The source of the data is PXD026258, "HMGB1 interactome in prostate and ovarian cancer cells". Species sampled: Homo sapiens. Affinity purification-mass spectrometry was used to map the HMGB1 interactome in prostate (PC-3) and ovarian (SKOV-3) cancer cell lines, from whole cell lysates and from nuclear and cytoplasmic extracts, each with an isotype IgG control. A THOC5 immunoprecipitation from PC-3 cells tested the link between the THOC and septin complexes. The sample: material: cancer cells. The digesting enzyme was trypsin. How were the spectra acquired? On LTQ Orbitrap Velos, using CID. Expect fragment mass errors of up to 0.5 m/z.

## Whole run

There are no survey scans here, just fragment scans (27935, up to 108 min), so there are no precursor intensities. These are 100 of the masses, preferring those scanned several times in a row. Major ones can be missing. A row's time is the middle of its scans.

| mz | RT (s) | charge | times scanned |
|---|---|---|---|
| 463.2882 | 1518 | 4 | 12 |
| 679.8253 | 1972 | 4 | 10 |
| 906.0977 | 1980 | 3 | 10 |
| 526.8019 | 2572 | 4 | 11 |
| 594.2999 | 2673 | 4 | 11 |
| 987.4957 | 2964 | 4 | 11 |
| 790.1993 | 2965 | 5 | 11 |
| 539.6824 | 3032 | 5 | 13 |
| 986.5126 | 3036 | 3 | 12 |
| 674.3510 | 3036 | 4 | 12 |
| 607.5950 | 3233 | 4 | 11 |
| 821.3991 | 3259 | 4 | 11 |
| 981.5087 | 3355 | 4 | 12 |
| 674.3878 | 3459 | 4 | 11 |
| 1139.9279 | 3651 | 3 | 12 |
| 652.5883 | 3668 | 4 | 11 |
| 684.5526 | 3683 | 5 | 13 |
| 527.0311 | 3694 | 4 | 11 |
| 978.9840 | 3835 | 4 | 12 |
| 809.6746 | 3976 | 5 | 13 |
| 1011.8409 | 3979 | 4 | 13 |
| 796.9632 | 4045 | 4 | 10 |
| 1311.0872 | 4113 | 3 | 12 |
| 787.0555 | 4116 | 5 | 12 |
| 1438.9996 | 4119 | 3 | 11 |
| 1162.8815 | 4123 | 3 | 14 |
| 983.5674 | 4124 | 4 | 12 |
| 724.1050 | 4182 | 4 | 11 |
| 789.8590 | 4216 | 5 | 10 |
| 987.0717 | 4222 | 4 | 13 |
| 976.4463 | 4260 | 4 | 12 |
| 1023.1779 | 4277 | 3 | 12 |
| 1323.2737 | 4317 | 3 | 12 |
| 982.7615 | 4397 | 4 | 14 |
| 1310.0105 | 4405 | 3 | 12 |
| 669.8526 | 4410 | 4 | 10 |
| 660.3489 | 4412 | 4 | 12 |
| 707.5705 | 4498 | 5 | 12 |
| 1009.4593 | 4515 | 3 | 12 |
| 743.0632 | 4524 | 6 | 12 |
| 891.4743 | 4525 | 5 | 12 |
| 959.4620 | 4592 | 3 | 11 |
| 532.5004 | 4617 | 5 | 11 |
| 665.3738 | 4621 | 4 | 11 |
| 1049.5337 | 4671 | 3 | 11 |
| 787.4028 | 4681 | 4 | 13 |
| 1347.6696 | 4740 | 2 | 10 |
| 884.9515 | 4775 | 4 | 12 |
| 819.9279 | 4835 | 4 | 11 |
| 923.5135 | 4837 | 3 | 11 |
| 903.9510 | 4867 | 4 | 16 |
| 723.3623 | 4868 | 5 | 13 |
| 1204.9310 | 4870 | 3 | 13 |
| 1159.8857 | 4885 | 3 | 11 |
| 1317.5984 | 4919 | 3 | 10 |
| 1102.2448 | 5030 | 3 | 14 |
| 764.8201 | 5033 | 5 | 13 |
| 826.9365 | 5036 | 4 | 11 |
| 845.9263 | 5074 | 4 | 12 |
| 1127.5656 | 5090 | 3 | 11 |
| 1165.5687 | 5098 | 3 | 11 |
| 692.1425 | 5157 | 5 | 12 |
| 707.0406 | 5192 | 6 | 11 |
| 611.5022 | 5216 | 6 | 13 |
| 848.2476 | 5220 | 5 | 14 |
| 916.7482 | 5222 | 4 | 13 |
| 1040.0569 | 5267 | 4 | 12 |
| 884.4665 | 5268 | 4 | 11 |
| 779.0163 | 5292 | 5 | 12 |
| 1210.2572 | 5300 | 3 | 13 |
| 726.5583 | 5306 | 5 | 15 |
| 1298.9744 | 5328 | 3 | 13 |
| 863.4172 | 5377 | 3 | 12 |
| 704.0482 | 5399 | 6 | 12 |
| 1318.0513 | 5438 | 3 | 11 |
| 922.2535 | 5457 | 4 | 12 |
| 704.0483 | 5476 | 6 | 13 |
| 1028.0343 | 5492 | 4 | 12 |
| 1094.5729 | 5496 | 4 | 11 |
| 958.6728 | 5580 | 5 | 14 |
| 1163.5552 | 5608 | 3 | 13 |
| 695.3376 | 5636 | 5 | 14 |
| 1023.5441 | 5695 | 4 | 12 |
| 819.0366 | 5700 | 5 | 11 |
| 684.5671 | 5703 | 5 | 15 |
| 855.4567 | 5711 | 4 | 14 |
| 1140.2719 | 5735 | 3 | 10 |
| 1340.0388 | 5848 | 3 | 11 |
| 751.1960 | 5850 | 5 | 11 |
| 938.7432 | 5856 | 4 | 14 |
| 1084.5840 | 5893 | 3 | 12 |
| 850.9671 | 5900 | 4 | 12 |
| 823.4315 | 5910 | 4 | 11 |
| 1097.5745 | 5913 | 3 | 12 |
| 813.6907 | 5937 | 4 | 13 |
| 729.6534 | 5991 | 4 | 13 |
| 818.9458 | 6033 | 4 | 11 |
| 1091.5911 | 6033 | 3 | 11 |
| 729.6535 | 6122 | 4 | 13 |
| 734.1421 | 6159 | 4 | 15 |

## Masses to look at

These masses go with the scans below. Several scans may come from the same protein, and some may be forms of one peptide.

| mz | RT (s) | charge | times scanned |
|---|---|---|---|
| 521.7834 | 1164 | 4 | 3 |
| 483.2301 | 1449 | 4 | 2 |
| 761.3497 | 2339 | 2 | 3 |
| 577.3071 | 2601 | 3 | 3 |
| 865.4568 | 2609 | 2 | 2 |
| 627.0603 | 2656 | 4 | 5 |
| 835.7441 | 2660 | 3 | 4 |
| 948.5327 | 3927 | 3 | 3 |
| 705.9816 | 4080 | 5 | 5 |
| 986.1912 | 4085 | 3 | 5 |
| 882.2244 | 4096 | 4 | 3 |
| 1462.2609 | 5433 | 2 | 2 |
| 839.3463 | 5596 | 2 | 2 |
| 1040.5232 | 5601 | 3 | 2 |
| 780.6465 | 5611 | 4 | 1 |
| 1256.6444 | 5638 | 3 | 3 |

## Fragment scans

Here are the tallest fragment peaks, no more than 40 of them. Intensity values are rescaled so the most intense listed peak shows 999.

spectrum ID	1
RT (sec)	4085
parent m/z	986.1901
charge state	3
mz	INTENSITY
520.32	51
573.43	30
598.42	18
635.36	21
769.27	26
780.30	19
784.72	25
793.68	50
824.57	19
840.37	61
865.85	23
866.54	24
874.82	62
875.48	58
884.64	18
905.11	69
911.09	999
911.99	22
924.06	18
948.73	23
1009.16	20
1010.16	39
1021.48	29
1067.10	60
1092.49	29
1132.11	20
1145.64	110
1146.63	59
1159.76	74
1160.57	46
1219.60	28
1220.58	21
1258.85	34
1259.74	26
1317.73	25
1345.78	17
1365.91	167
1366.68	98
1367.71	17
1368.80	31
Fragment matches:
| m/z | ion |
|---|---|
| 520.32 | y4 |
| 635.36 | y5 |
| 1145.64 | y9 |
| 573.43 | y9++ |
| 1258.85 | y10 |
| 1345.78 | y11 |
| 1067.10 | y18++ |
| 1159.76 | y20++ |
| 1365.91 | y24++ |
| 911.09 | y24+++ |
| 824.57 | b8 |
| 1146.63 | y9 isotope |
Candidates, best first:
- LIPDSIGKDIEKACQSIYPLHDVFVR - highly likely
Source protein: Small ribosomal subunit protein eS1 (RPS3A, P61247)

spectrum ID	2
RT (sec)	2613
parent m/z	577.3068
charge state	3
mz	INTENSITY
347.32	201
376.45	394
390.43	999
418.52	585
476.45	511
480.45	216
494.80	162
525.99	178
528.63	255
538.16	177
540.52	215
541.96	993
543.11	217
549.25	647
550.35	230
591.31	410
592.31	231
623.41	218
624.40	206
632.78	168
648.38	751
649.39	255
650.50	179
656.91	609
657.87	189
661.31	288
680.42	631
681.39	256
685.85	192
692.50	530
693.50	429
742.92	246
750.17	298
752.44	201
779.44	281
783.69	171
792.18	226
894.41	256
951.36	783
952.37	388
Fragment matches:
| m/z | ion |
|---|---|
| 347.32 | y3 |
| 549.25 | y5 |
| 648.38 | y6 |
| 894.41 | y8 |
| 951.36 | y9 |
| 525.99 | y10++ |
| 623.41 | b6 |
| 680.42 | b7 |
| 390.43 | b8++ |
| 541.96 | b11++ |
| 591.31 | b12++ |
| 656.91 | b13++ |
| 692.50 | b14++ |
| 742.92 | b15++ |
| 476.45 | y9++ or b10++ |
| 779.44 | y7 or b8 |
| 550.35 | y5 isotope |
| 649.39 | y6 isotope |
| 681.39 | b7 isotope |
| 952.37 | y9 isotope |
Candidates, best first:
- NRLPAAGVGDMVMATVK - almost certain
Source protein: Large ribosomal subunit protein uL14 (RPL23, P62829)

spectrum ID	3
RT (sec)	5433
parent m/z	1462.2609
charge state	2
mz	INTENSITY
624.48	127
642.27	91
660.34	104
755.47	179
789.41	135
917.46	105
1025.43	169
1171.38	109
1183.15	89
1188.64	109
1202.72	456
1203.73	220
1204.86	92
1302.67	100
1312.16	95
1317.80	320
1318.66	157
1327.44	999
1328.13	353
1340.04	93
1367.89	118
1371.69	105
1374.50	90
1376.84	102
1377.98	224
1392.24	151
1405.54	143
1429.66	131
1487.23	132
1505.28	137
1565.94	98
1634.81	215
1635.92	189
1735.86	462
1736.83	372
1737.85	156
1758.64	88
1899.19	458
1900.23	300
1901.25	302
Fragment matches:
| m/z | ion |
|---|---|
| 660.34 | y6 |
| 789.41 | y7 |
| 917.46 | y8 |
| 1202.72 | y11 |
| 1317.80 | y12 |
| 1634.81 | y14 |
| 1735.86 | y15 |
| 1327.44 | y23++ |
| 1376.84 | y24++ |
| 1025.43 | b10 |
| 1188.64 | b11 |
| 1367.89 | y24-H2O++ |
| 1171.38 | b11-NH3 |
| 1203.73 | y11 isotope |
| 1318.66 | y12 isotope |
| 1635.92 | y14 isotope |
| 1736.83 | y15 isotope |
Candidates, best first:
- GNVPSSELQIYTWMDATLKELTSLVK - highly likely
Source protein: Histone deacetylase complex subunit SAP18 (SAP18, O00422)

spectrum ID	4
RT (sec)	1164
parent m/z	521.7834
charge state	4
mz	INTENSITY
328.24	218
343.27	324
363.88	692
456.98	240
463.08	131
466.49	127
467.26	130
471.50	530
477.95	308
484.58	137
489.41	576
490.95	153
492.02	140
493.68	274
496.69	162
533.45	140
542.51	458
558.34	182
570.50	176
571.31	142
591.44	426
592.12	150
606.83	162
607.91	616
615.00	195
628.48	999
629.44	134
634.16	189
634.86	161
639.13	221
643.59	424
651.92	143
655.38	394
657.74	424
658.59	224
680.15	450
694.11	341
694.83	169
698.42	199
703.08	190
Fragment matches:
| m/z | ion |
|---|---|
| 343.27 | y3 |
| 558.34 | y5 |
| 655.38 | y6 |
| 363.88 | y7++ |
| 477.95 | y9++ |
| 542.51 | y10++ |
| 607.91 | y11++ |
| 643.59 | y12++ |
| 694.11 | y13++ |
| 591.44 | y16+++ |
| 657.74 | y18+++ |
| 698.42 | b6 |
| 680.15 | b12++ |
Candidates, best first:
- LAQKEKTAMEVEAPSKPAR - almost certain
Source protein: Uncharacterized protein C11orf98 (C11orf98, E9PRG8)

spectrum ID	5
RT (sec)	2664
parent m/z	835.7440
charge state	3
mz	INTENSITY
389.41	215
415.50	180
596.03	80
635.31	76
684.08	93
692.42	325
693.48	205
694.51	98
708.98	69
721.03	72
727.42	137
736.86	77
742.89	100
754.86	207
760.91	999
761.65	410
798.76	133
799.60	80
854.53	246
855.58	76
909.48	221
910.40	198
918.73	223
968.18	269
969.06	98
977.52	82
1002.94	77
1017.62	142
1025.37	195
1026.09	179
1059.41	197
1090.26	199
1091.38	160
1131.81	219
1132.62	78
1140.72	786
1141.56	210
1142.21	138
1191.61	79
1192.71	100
Fragment matches:
| m/z | ion |
|---|---|
| 389.41 | y3 |
| 635.31 | y5 |
| 692.42 | y6 |
| 415.50 | y7++ |
| 1191.61 | y10 |
| 761.65 | y13++ |
| 1025.37 | y18++ |
| 684.08 | y18+++ |
| 1059.41 | b19++ |
Candidates, best first:
- LITEDVQGKNCLTNFHGMDLTR - highly likely
Source protein: Small ribosomal subunit protein eS1 (RPS3A, P61247)

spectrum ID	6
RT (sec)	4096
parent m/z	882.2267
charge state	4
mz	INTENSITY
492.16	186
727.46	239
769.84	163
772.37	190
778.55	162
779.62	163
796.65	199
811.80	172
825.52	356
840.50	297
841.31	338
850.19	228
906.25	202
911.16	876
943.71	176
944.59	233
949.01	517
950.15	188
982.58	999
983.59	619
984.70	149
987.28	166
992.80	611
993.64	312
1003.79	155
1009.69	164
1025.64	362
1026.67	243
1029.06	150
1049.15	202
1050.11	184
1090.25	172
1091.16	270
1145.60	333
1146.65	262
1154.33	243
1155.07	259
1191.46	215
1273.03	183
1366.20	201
Relative to scan 1, this peptide measures about 569.33 Da heavier. The peaks in common include scan 1's y9, y24++ and y24+++.
Fragment matches:
| m/z | ion |
|---|---|
| 772.37 | y6 |
| 982.58 | y8 |
| 1145.60 | y9 |
| 1009.69 | y17++ |
| 840.50 | y22+++ |
| 1366.20 | y24++ |
| 911.16 | y24+++ |
| 1029.06 | y27+++ |
| 796.65 | b7 |
| 811.80 | b15++ |
| 1091.16 | b20++ |
| 1191.46 | b22++ |
| 1273.03 | b23++ |
| 778.55 | b7-H2O |
| 983.59 | y8 isotope |
| 1146.65 | y9 isotope |
Candidates, best first:
- EVVNKLIPDSIGKDIEKACQSIYPLHDVFVR - highly likely
Source protein: Small ribosomal subunit protein eS1 (RPS3A, P61247)

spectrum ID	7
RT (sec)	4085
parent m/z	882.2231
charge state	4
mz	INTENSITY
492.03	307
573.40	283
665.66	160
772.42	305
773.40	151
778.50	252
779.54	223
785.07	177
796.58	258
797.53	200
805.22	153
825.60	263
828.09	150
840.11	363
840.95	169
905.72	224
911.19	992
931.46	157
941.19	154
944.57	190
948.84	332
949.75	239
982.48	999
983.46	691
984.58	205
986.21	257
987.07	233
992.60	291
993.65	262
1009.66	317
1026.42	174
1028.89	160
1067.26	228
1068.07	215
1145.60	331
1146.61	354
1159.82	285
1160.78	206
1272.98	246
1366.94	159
The same precursor as scan 6 and at about the same time. Recurring here: that scan's b23++, y6, y8, y9, y17++, y22+++, y24+++ and y27+++.
Fragment matches:
| m/z | ion |
|---|---|
| 772.42 | y6 |
| 982.48 | y8 |
| 492.03 | y8++ |
| 1145.60 | y9 |
| 573.40 | y9++ |
| 1009.66 | y17++ |
| 1159.82 | y20++ |
| 840.11 | y22+++ |
| 911.19 | y24+++ |
| 948.84 | y25+++ |
| 986.21 | y26+++ |
| 1028.89 | y27+++ |
| 796.58 | b7 |
| 1272.98 | b23++ |
| 778.50 | b7-H2O |
| 1067.26 | y18++ or y28+++ |
| 773.40 | y6 isotope |
| 983.46 | y8 isotope |
Candidates, best first:
- EVVNKLIPDSIGKDIEKACQSIYPLHDVFVR - highly likely
Source protein: Small ribosomal subunit protein eS1 (RPS3A, P61247)

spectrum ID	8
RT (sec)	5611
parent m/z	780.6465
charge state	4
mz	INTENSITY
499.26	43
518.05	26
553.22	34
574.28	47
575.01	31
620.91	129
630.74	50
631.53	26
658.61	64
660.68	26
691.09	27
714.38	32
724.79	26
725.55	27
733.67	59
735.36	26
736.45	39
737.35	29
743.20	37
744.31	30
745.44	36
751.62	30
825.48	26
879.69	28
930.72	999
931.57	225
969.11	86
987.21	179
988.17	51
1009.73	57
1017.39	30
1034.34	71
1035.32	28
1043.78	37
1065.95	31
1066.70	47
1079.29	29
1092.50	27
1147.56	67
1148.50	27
Fragment matches:
| m/z | ion |
|---|---|
| 825.48 | y14++ |
| 930.72 | y16++ |
| 620.91 | y16+++ |
| 987.21 | y17++ |
| 1043.78 | y18++ |
| 1079.29 | y19++ |
| 969.11 | y25+++ |
| 574.28 | b5 |
| 1034.34 | b9 |
| 1147.56 | b10 |
| 1035.32 | b9 isotope |
| 1148.50 | b10 isotope |
Candidates, best first:
- NTWGDFLEAILPLAVQAAMEENVEFRR - highly likely
Source protein: Ribosomal oxygenase 1 (RIOX1, Q9H6W3)

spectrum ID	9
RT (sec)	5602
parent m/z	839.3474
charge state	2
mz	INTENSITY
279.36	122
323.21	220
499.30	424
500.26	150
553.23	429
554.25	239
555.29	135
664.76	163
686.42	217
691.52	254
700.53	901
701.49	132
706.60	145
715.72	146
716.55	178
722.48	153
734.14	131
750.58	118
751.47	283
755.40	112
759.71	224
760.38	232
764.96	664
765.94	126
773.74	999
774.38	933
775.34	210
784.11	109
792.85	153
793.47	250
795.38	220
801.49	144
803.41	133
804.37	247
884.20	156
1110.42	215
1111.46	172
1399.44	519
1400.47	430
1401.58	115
Fragment matches:
| m/z | ion |
|---|---|
| 279.36 | y2 |
| 795.38 | b7 |
| 1110.42 | b9 |
| 664.76 | b11++ |
| 1399.44 | b12 |
| 700.53 | b12++ |
| 773.74 | b13++ |
| 764.96 | b13-H2O++ |
| 1111.46 | b9 isotope |
| 1400.47 | b12 isotope |
Candidates, best first:
- DCFGCLREWCDAFL - highly likely
Source protein: Barrier-to-autointegration factor (BANF1, O75531)

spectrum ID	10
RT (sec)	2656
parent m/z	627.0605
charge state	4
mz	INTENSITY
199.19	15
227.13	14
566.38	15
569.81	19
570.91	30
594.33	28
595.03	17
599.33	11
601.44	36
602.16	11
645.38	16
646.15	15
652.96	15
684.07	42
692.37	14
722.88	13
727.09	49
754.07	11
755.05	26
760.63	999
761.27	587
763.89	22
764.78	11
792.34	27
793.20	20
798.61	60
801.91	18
Fragment matches:
| m/z | ion |
|---|---|
| 761.27 | y13++ |
| 760.63 | y20+++ |
| 601.44 | b11++ |
Candidates, best first:
- LITEDVQGKNCLTNFHGMDLTR - highly likely
Source protein: Small ribosomal subunit protein eS1 (RPS3A, P61247)

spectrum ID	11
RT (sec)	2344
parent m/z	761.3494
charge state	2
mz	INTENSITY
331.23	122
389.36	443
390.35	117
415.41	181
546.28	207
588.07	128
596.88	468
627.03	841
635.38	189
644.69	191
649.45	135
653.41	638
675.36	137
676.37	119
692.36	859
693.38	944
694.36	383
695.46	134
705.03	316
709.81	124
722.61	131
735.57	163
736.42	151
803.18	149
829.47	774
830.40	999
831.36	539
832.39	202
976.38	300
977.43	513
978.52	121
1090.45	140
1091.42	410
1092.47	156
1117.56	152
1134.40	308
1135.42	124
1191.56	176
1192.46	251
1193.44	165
Against scan 5, the neutral mass is about 983.53 Da lighter. Recurring here: scan 5's y3, y5, y6, y7++ and y10.
Fragment matches:
| m/z | ion |
|---|---|
| 389.36 | y3 |
| 635.38 | y5 |
| 692.36 | y6 |
| 829.47 | y7 |
| 415.41 | y7++ |
| 976.38 | y8 |
| 1090.45 | y9 |
| 1191.56 | y10 |
| 331.23 | b3 |
| 546.28 | b5 |
| 693.38 | b6 |
| 830.40 | b7 |
| 675.36 | b6-H2O or y6-NH3 |
| 390.35 | y3 isotope |
| 694.36 | b6 isotope |
| 831.36 | b7 isotope |
Candidates, best first:
- NCLTNFHGMDLTR - highly likely
Source protein: Small ribosomal subunit protein eS1 (RPS3A, P61247)

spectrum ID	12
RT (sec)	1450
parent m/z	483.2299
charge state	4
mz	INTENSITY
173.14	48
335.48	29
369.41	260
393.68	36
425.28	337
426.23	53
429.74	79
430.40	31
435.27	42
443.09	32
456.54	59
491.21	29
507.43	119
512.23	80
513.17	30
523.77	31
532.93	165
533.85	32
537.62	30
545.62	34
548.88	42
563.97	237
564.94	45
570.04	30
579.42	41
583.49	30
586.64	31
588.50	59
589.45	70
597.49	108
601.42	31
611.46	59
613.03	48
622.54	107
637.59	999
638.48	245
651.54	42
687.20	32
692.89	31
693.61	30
Fragment matches:
| m/z | ion |
|---|---|
| 512.23 | y4 |
| 369.41 | y6++ |
| 491.21 | y8++ |
| 548.88 | y9++ |
| 622.54 | y10++ |
| 532.93 | b9++ |
| 597.49 | b10++ |
| 637.59 | b11-NH3++ |
| 513.17 | y4 isotope |
Candidates, best first:
- GRKESEFDDEPKFMSK - highly likely
Source protein: Thyroid hormone receptor-associated protein 3 (THRAP3, Q9Y2W1)

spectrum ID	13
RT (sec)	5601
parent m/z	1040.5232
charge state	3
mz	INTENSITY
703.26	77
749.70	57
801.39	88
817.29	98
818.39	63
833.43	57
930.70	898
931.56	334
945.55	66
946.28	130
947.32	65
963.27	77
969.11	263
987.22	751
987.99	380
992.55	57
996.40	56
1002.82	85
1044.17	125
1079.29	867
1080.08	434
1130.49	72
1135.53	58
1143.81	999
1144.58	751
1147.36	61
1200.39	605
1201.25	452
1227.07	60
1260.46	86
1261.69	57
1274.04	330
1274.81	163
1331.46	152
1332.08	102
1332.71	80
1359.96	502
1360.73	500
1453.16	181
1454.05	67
Same neutral mass as scan 8, in a different charge state and at about the same time. Recurring here: scan 8's b10, y16++, y17++, y19++ and y25+++.
Fragment matches:
| m/z | ion |
|---|---|
| 930.70 | y16++ |
| 987.22 | y17++ |
| 1079.29 | y19++ |
| 1143.81 | y20++ |
| 1200.39 | y21++ |
| 1274.04 | y22++ |
| 1331.46 | y23++ |
| 1359.96 | y24++ |
| 1453.16 | y25++ |
| 969.11 | y25+++ |
| 1002.82 | y26+++ |
| 963.27 | b8 |
| 1147.36 | b10 |
| 1260.46 | b11 |
| 703.26 | b6-H2O |
| 817.29 | b7-NH3 |
| 945.55 | b8-H2O |
| 946.28 | b8-NH3 |
| 1130.49 | b10-NH3 |
| 818.39 | b7-NH3 isotope |
| 947.32 | b8-NH3 isotope |
Candidates, best first:
- NTWGDFLEAILPLAVQAAMEENVEFRR - highly likely
Source protein: Ribosomal oxygenase 1 (RIOX1, Q9H6W3)

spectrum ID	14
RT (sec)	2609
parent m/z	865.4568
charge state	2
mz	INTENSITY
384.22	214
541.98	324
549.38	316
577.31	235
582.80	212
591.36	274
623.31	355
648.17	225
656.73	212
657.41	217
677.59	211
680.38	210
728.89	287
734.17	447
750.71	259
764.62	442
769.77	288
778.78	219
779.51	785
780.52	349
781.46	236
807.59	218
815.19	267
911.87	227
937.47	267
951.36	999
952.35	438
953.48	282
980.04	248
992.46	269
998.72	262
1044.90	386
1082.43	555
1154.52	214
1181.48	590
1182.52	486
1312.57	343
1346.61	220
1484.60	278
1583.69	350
Same neutral mass as scan 2, in a different charge state and at about the same time. Shared peaks include that scan's b6, b7, b12++, b13++, y5, y6 and y9.
Fragment matches:
| m/z | ion |
|---|---|
| 549.38 | y5 |
| 648.17 | y6 |
| 951.36 | y9 |
| 1346.61 | y14 |
| 384.22 | b3 |
| 623.31 | b6 |
| 680.38 | b7 |
| 1082.43 | b11 |
| 1181.48 | b12 |
| 591.36 | b12++ |
| 1312.57 | b13 |
| 656.73 | b13++ |
| 1484.60 | b15 |
| 1583.69 | b16 |
| 779.51 | y7 or b8 |
| 952.35 | y9 isotope |
| 1182.52 | b12 isotope |
Candidates, best first:
- NRLPAAGVGDMVMATVK - almost certain
Source protein: Large ribosomal subunit protein uL14 (RPL23, P62829)

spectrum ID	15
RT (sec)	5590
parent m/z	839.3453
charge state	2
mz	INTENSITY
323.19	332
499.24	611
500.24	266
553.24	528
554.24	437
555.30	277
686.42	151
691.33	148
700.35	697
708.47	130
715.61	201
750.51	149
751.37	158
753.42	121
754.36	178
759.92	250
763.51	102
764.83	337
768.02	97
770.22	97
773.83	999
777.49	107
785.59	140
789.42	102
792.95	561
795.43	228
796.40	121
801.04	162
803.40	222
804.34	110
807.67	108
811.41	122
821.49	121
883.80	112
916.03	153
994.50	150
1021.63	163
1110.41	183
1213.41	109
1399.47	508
Same precursor as scan 9 and at about the same time. Shared peaks include that scan's b7, b9, b12, b12++ and b13++.
Fragment matches:
| m/z | ion |
|---|---|
| 754.36 | y6 |
| 795.43 | b7 |
| 1110.41 | b9 |
| 1213.41 | b10 |
| 1399.47 | b12 |
| 700.35 | b12++ |
| 773.83 | b13++ |
| 796.40 | b7 isotope |
Candidates, best first:
- DCFGCLREWCDAFL - highly likely
Source protein: Barrier-to-autointegration factor (BANF1, O75531)

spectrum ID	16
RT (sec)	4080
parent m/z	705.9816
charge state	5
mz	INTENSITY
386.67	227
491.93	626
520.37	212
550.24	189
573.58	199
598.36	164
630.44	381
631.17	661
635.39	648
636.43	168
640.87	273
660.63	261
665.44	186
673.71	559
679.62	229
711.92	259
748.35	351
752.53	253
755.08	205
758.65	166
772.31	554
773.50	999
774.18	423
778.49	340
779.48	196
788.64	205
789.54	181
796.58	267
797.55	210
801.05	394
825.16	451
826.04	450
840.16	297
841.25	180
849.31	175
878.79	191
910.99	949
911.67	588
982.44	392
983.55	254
Same neutral mass as scan 6, at another charge and at about the same time. The peaks in common include that scan's b7, y6, y8 and y24+++.
Fragment matches:
| m/z | ion |
|---|---|
| 520.37 | y4 |
| 635.39 | y5 |
| 772.31 | y6 |
| 386.67 | y6++ |
| 982.44 | y8 |
| 491.93 | y8++ |
| 573.58 | y9++ |
| 711.92 | y18+++ |
| 773.50 | y20+++ |
| 910.99 | y24+++ |
| 796.58 | b7 |
| 755.08 | b14++ |
| 665.44 | b6-H2O |
| 778.49 | b7-H2O |
| 673.71 | y17+++ or y11++ |
| 636.43 | y5 isotope |
| 983.55 | y8 isotope |
Candidates, best first:
- EVVNKLIPDSIGKDIEKACQSIYPLHDVFVR - highly likely
Source protein: Small ribosomal subunit protein eS1 (RPS3A, P61247)

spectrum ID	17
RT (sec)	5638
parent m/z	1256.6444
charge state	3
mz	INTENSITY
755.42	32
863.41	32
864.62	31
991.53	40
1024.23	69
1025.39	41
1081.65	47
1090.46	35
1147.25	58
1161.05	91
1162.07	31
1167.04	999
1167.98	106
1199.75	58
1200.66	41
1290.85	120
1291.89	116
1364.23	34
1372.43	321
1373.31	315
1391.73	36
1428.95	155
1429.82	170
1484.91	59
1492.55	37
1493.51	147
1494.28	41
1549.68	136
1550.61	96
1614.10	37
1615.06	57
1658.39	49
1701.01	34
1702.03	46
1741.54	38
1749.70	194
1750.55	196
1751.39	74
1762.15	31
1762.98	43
Fragment matches:
| m/z | ion |
|---|---|
| 863.41 | y7 |
| 991.53 | y8 |
| 1090.46 | y9 |
| 1391.73 | y12 |
| 1024.23 | y18++ |
| 1081.65 | y19++ |
| 1147.25 | y20++ |
| 1372.43 | y23++ |
| 1428.95 | y24++ |
| 1549.68 | y26++ |
| 1614.10 | y27++ |
| 1701.01 | y29++ |
| 1749.70 | y30++ |
| 1167.04 | y30+++ |
| 1199.75 | y31+++ |
| 1290.85 | y11 or y22++ |
Candidates, best first:
- GNVPSSELQIYTWMDATLKELTSLVKEVYPEAR - almost certain
Source protein: Histone deacetylase complex subunit SAP18 (SAP18, O00422)

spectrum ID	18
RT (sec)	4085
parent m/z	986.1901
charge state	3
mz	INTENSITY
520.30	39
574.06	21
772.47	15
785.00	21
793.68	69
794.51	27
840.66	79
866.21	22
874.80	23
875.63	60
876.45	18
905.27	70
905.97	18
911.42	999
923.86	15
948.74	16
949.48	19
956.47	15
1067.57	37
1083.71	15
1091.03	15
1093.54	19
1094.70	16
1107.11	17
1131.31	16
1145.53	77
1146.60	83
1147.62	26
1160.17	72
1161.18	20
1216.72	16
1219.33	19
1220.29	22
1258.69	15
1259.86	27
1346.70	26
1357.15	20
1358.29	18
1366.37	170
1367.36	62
Fragment matches:
| m/z | ion |
|---|---|
| 520.30 | y4 |
| 1145.53 | y9 |
Candidates, best first:
- LIPDSIGKDIEKACQSIYPLHDVFVR - highly likely
Source protein: Small ribosomal subunit protein eS1 (RPS3A, P61247)

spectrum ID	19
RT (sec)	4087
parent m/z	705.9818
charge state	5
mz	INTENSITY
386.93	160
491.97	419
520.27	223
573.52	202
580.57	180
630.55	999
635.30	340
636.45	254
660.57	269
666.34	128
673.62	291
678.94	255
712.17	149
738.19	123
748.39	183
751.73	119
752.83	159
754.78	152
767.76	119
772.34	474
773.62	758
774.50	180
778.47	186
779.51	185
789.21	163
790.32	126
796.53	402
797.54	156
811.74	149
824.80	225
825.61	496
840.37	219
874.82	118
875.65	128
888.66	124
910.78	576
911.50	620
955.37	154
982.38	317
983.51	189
The same precursor as scan 16 and at about the same time. The peaks in common include scan 16's b7, y4, y5, y6, y8, y8++, y20+++ and y24+++.
Fragment matches:
| m/z | ion |
|---|---|
| 520.27 | y4 |
| 635.30 | y5 |
| 772.34 | y6 |
| 982.38 | y8 |
| 491.97 | y8++ |
| 888.66 | y15++ |
| 773.62 | y20+++ |
| 840.37 | y22+++ |
| 910.78 | y24+++ |
| 796.53 | b7 |
| 666.34 | b6-NH3 |
| 778.47 | b7-H2O |
| 673.62 | y17+++ or y11++ |
| 754.78 | b14++ or y19+++ |
| 797.54 | b7 isotope |
| 983.51 | y8 isotope |
Candidates, best first:
- EVVNKLIPDSIGKDIEKACQSIYPLHDVFVR - highly likely
Source protein: Small ribosomal subunit protein eS1 (RPS3A, P61247)

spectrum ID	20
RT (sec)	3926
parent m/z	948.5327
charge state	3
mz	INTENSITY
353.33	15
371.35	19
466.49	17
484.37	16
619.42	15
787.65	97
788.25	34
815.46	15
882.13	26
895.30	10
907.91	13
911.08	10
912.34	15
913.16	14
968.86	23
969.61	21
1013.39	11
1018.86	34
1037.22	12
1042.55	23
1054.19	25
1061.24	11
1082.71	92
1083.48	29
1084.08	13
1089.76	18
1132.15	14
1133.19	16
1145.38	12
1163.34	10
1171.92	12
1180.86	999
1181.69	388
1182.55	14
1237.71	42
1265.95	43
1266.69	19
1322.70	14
Fragment matches:
| m/z | ion |
|---|---|
| 968.86 | y18++ |
| 1018.86 | y19++ |
| 1054.19 | y20++ |
| 1082.71 | y21++ |
| 1180.86 | y23++ |
| 787.65 | y23+++ |
| 1265.95 | y25++ |
| 882.13 | y26+++ |
| 1237.71 | b13 |
Candidates, best first:
- ISLGLPVGAVINCADNTGAKNLYIISVK - highly likely
Source protein: Large ribosomal subunit protein uL14 (RPL23, P62829)

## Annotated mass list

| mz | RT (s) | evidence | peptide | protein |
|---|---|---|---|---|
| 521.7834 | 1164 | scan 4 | LAQKEKTAMEVEAPSKPAR | C11orf98 |
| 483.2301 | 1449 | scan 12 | GRKESEFDDEPKFMSK | THRAP3 |
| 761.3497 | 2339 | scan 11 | NCLTNFHGMDLTR | RPS3A |
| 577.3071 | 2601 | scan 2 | NRLPAAGVGDMVMATVK | RPL23 |
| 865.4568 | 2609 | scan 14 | NRLPAAGVGDMVMATVK | RPL23 |
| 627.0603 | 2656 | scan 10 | LITEDVQGKNCLTNFHGMDLTR | RPS3A |
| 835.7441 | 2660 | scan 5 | LITEDVQGKNCLTNFHGMDLTR | RPS3A |
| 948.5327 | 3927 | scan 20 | ISLGLPVGAVINCADNTGAKNLYIISVK | RPL23 |
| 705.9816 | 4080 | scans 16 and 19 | EVVNKLIPDSIGKDIEKACQSIYPLHDVFVR | RPS3A |
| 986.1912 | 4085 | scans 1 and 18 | LIPDSIGKDIEKACQSIYPLHDVFVR | RPS3A |
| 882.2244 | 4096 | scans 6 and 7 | EVVNKLIPDSIGKDIEKACQSIYPLHDVFVR | RPS3A |
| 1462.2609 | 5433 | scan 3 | GNVPSSELQIYTWMDATLKELTSLVK | SAP18 |
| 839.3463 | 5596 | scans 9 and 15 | DCFGCLREWCDAFL | BANF1 |
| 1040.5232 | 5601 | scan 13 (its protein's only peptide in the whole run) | NTWGDFLEAILPLAVQAAMEENVEFRR | RIOX1 (rests on one peptide) |
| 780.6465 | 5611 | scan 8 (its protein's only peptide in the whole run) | NTWGDFLEAILPLAVQAAMEENVEFRR | RIOX1 (rests on one peptide) |
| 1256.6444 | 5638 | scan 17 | GNVPSSELQIYTWMDATLKELTSLVKEVYPEAR | SAP18 |

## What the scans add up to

- Scans 1, 5, 6, 7, 10, 11, 16, 18 and 19: 4 peptides of Small ribosomal subunit protein eS1 (RPS3A, P61247). These scans cover residues 86-107 and 183-213 of its 264 residues.
- Scans 2, 14 and 20: 2 peptides of Large ribosomal subunit protein uL14 (RPL23, P62829). These scans cover residues 16-43 and 50-66 of its 140 residues.
- Scans 3 and 17: 2 peptides of Histone deacetylase complex subunit SAP18 (SAP18, O00422). These scans cover residues 49-81 of its 153 residues.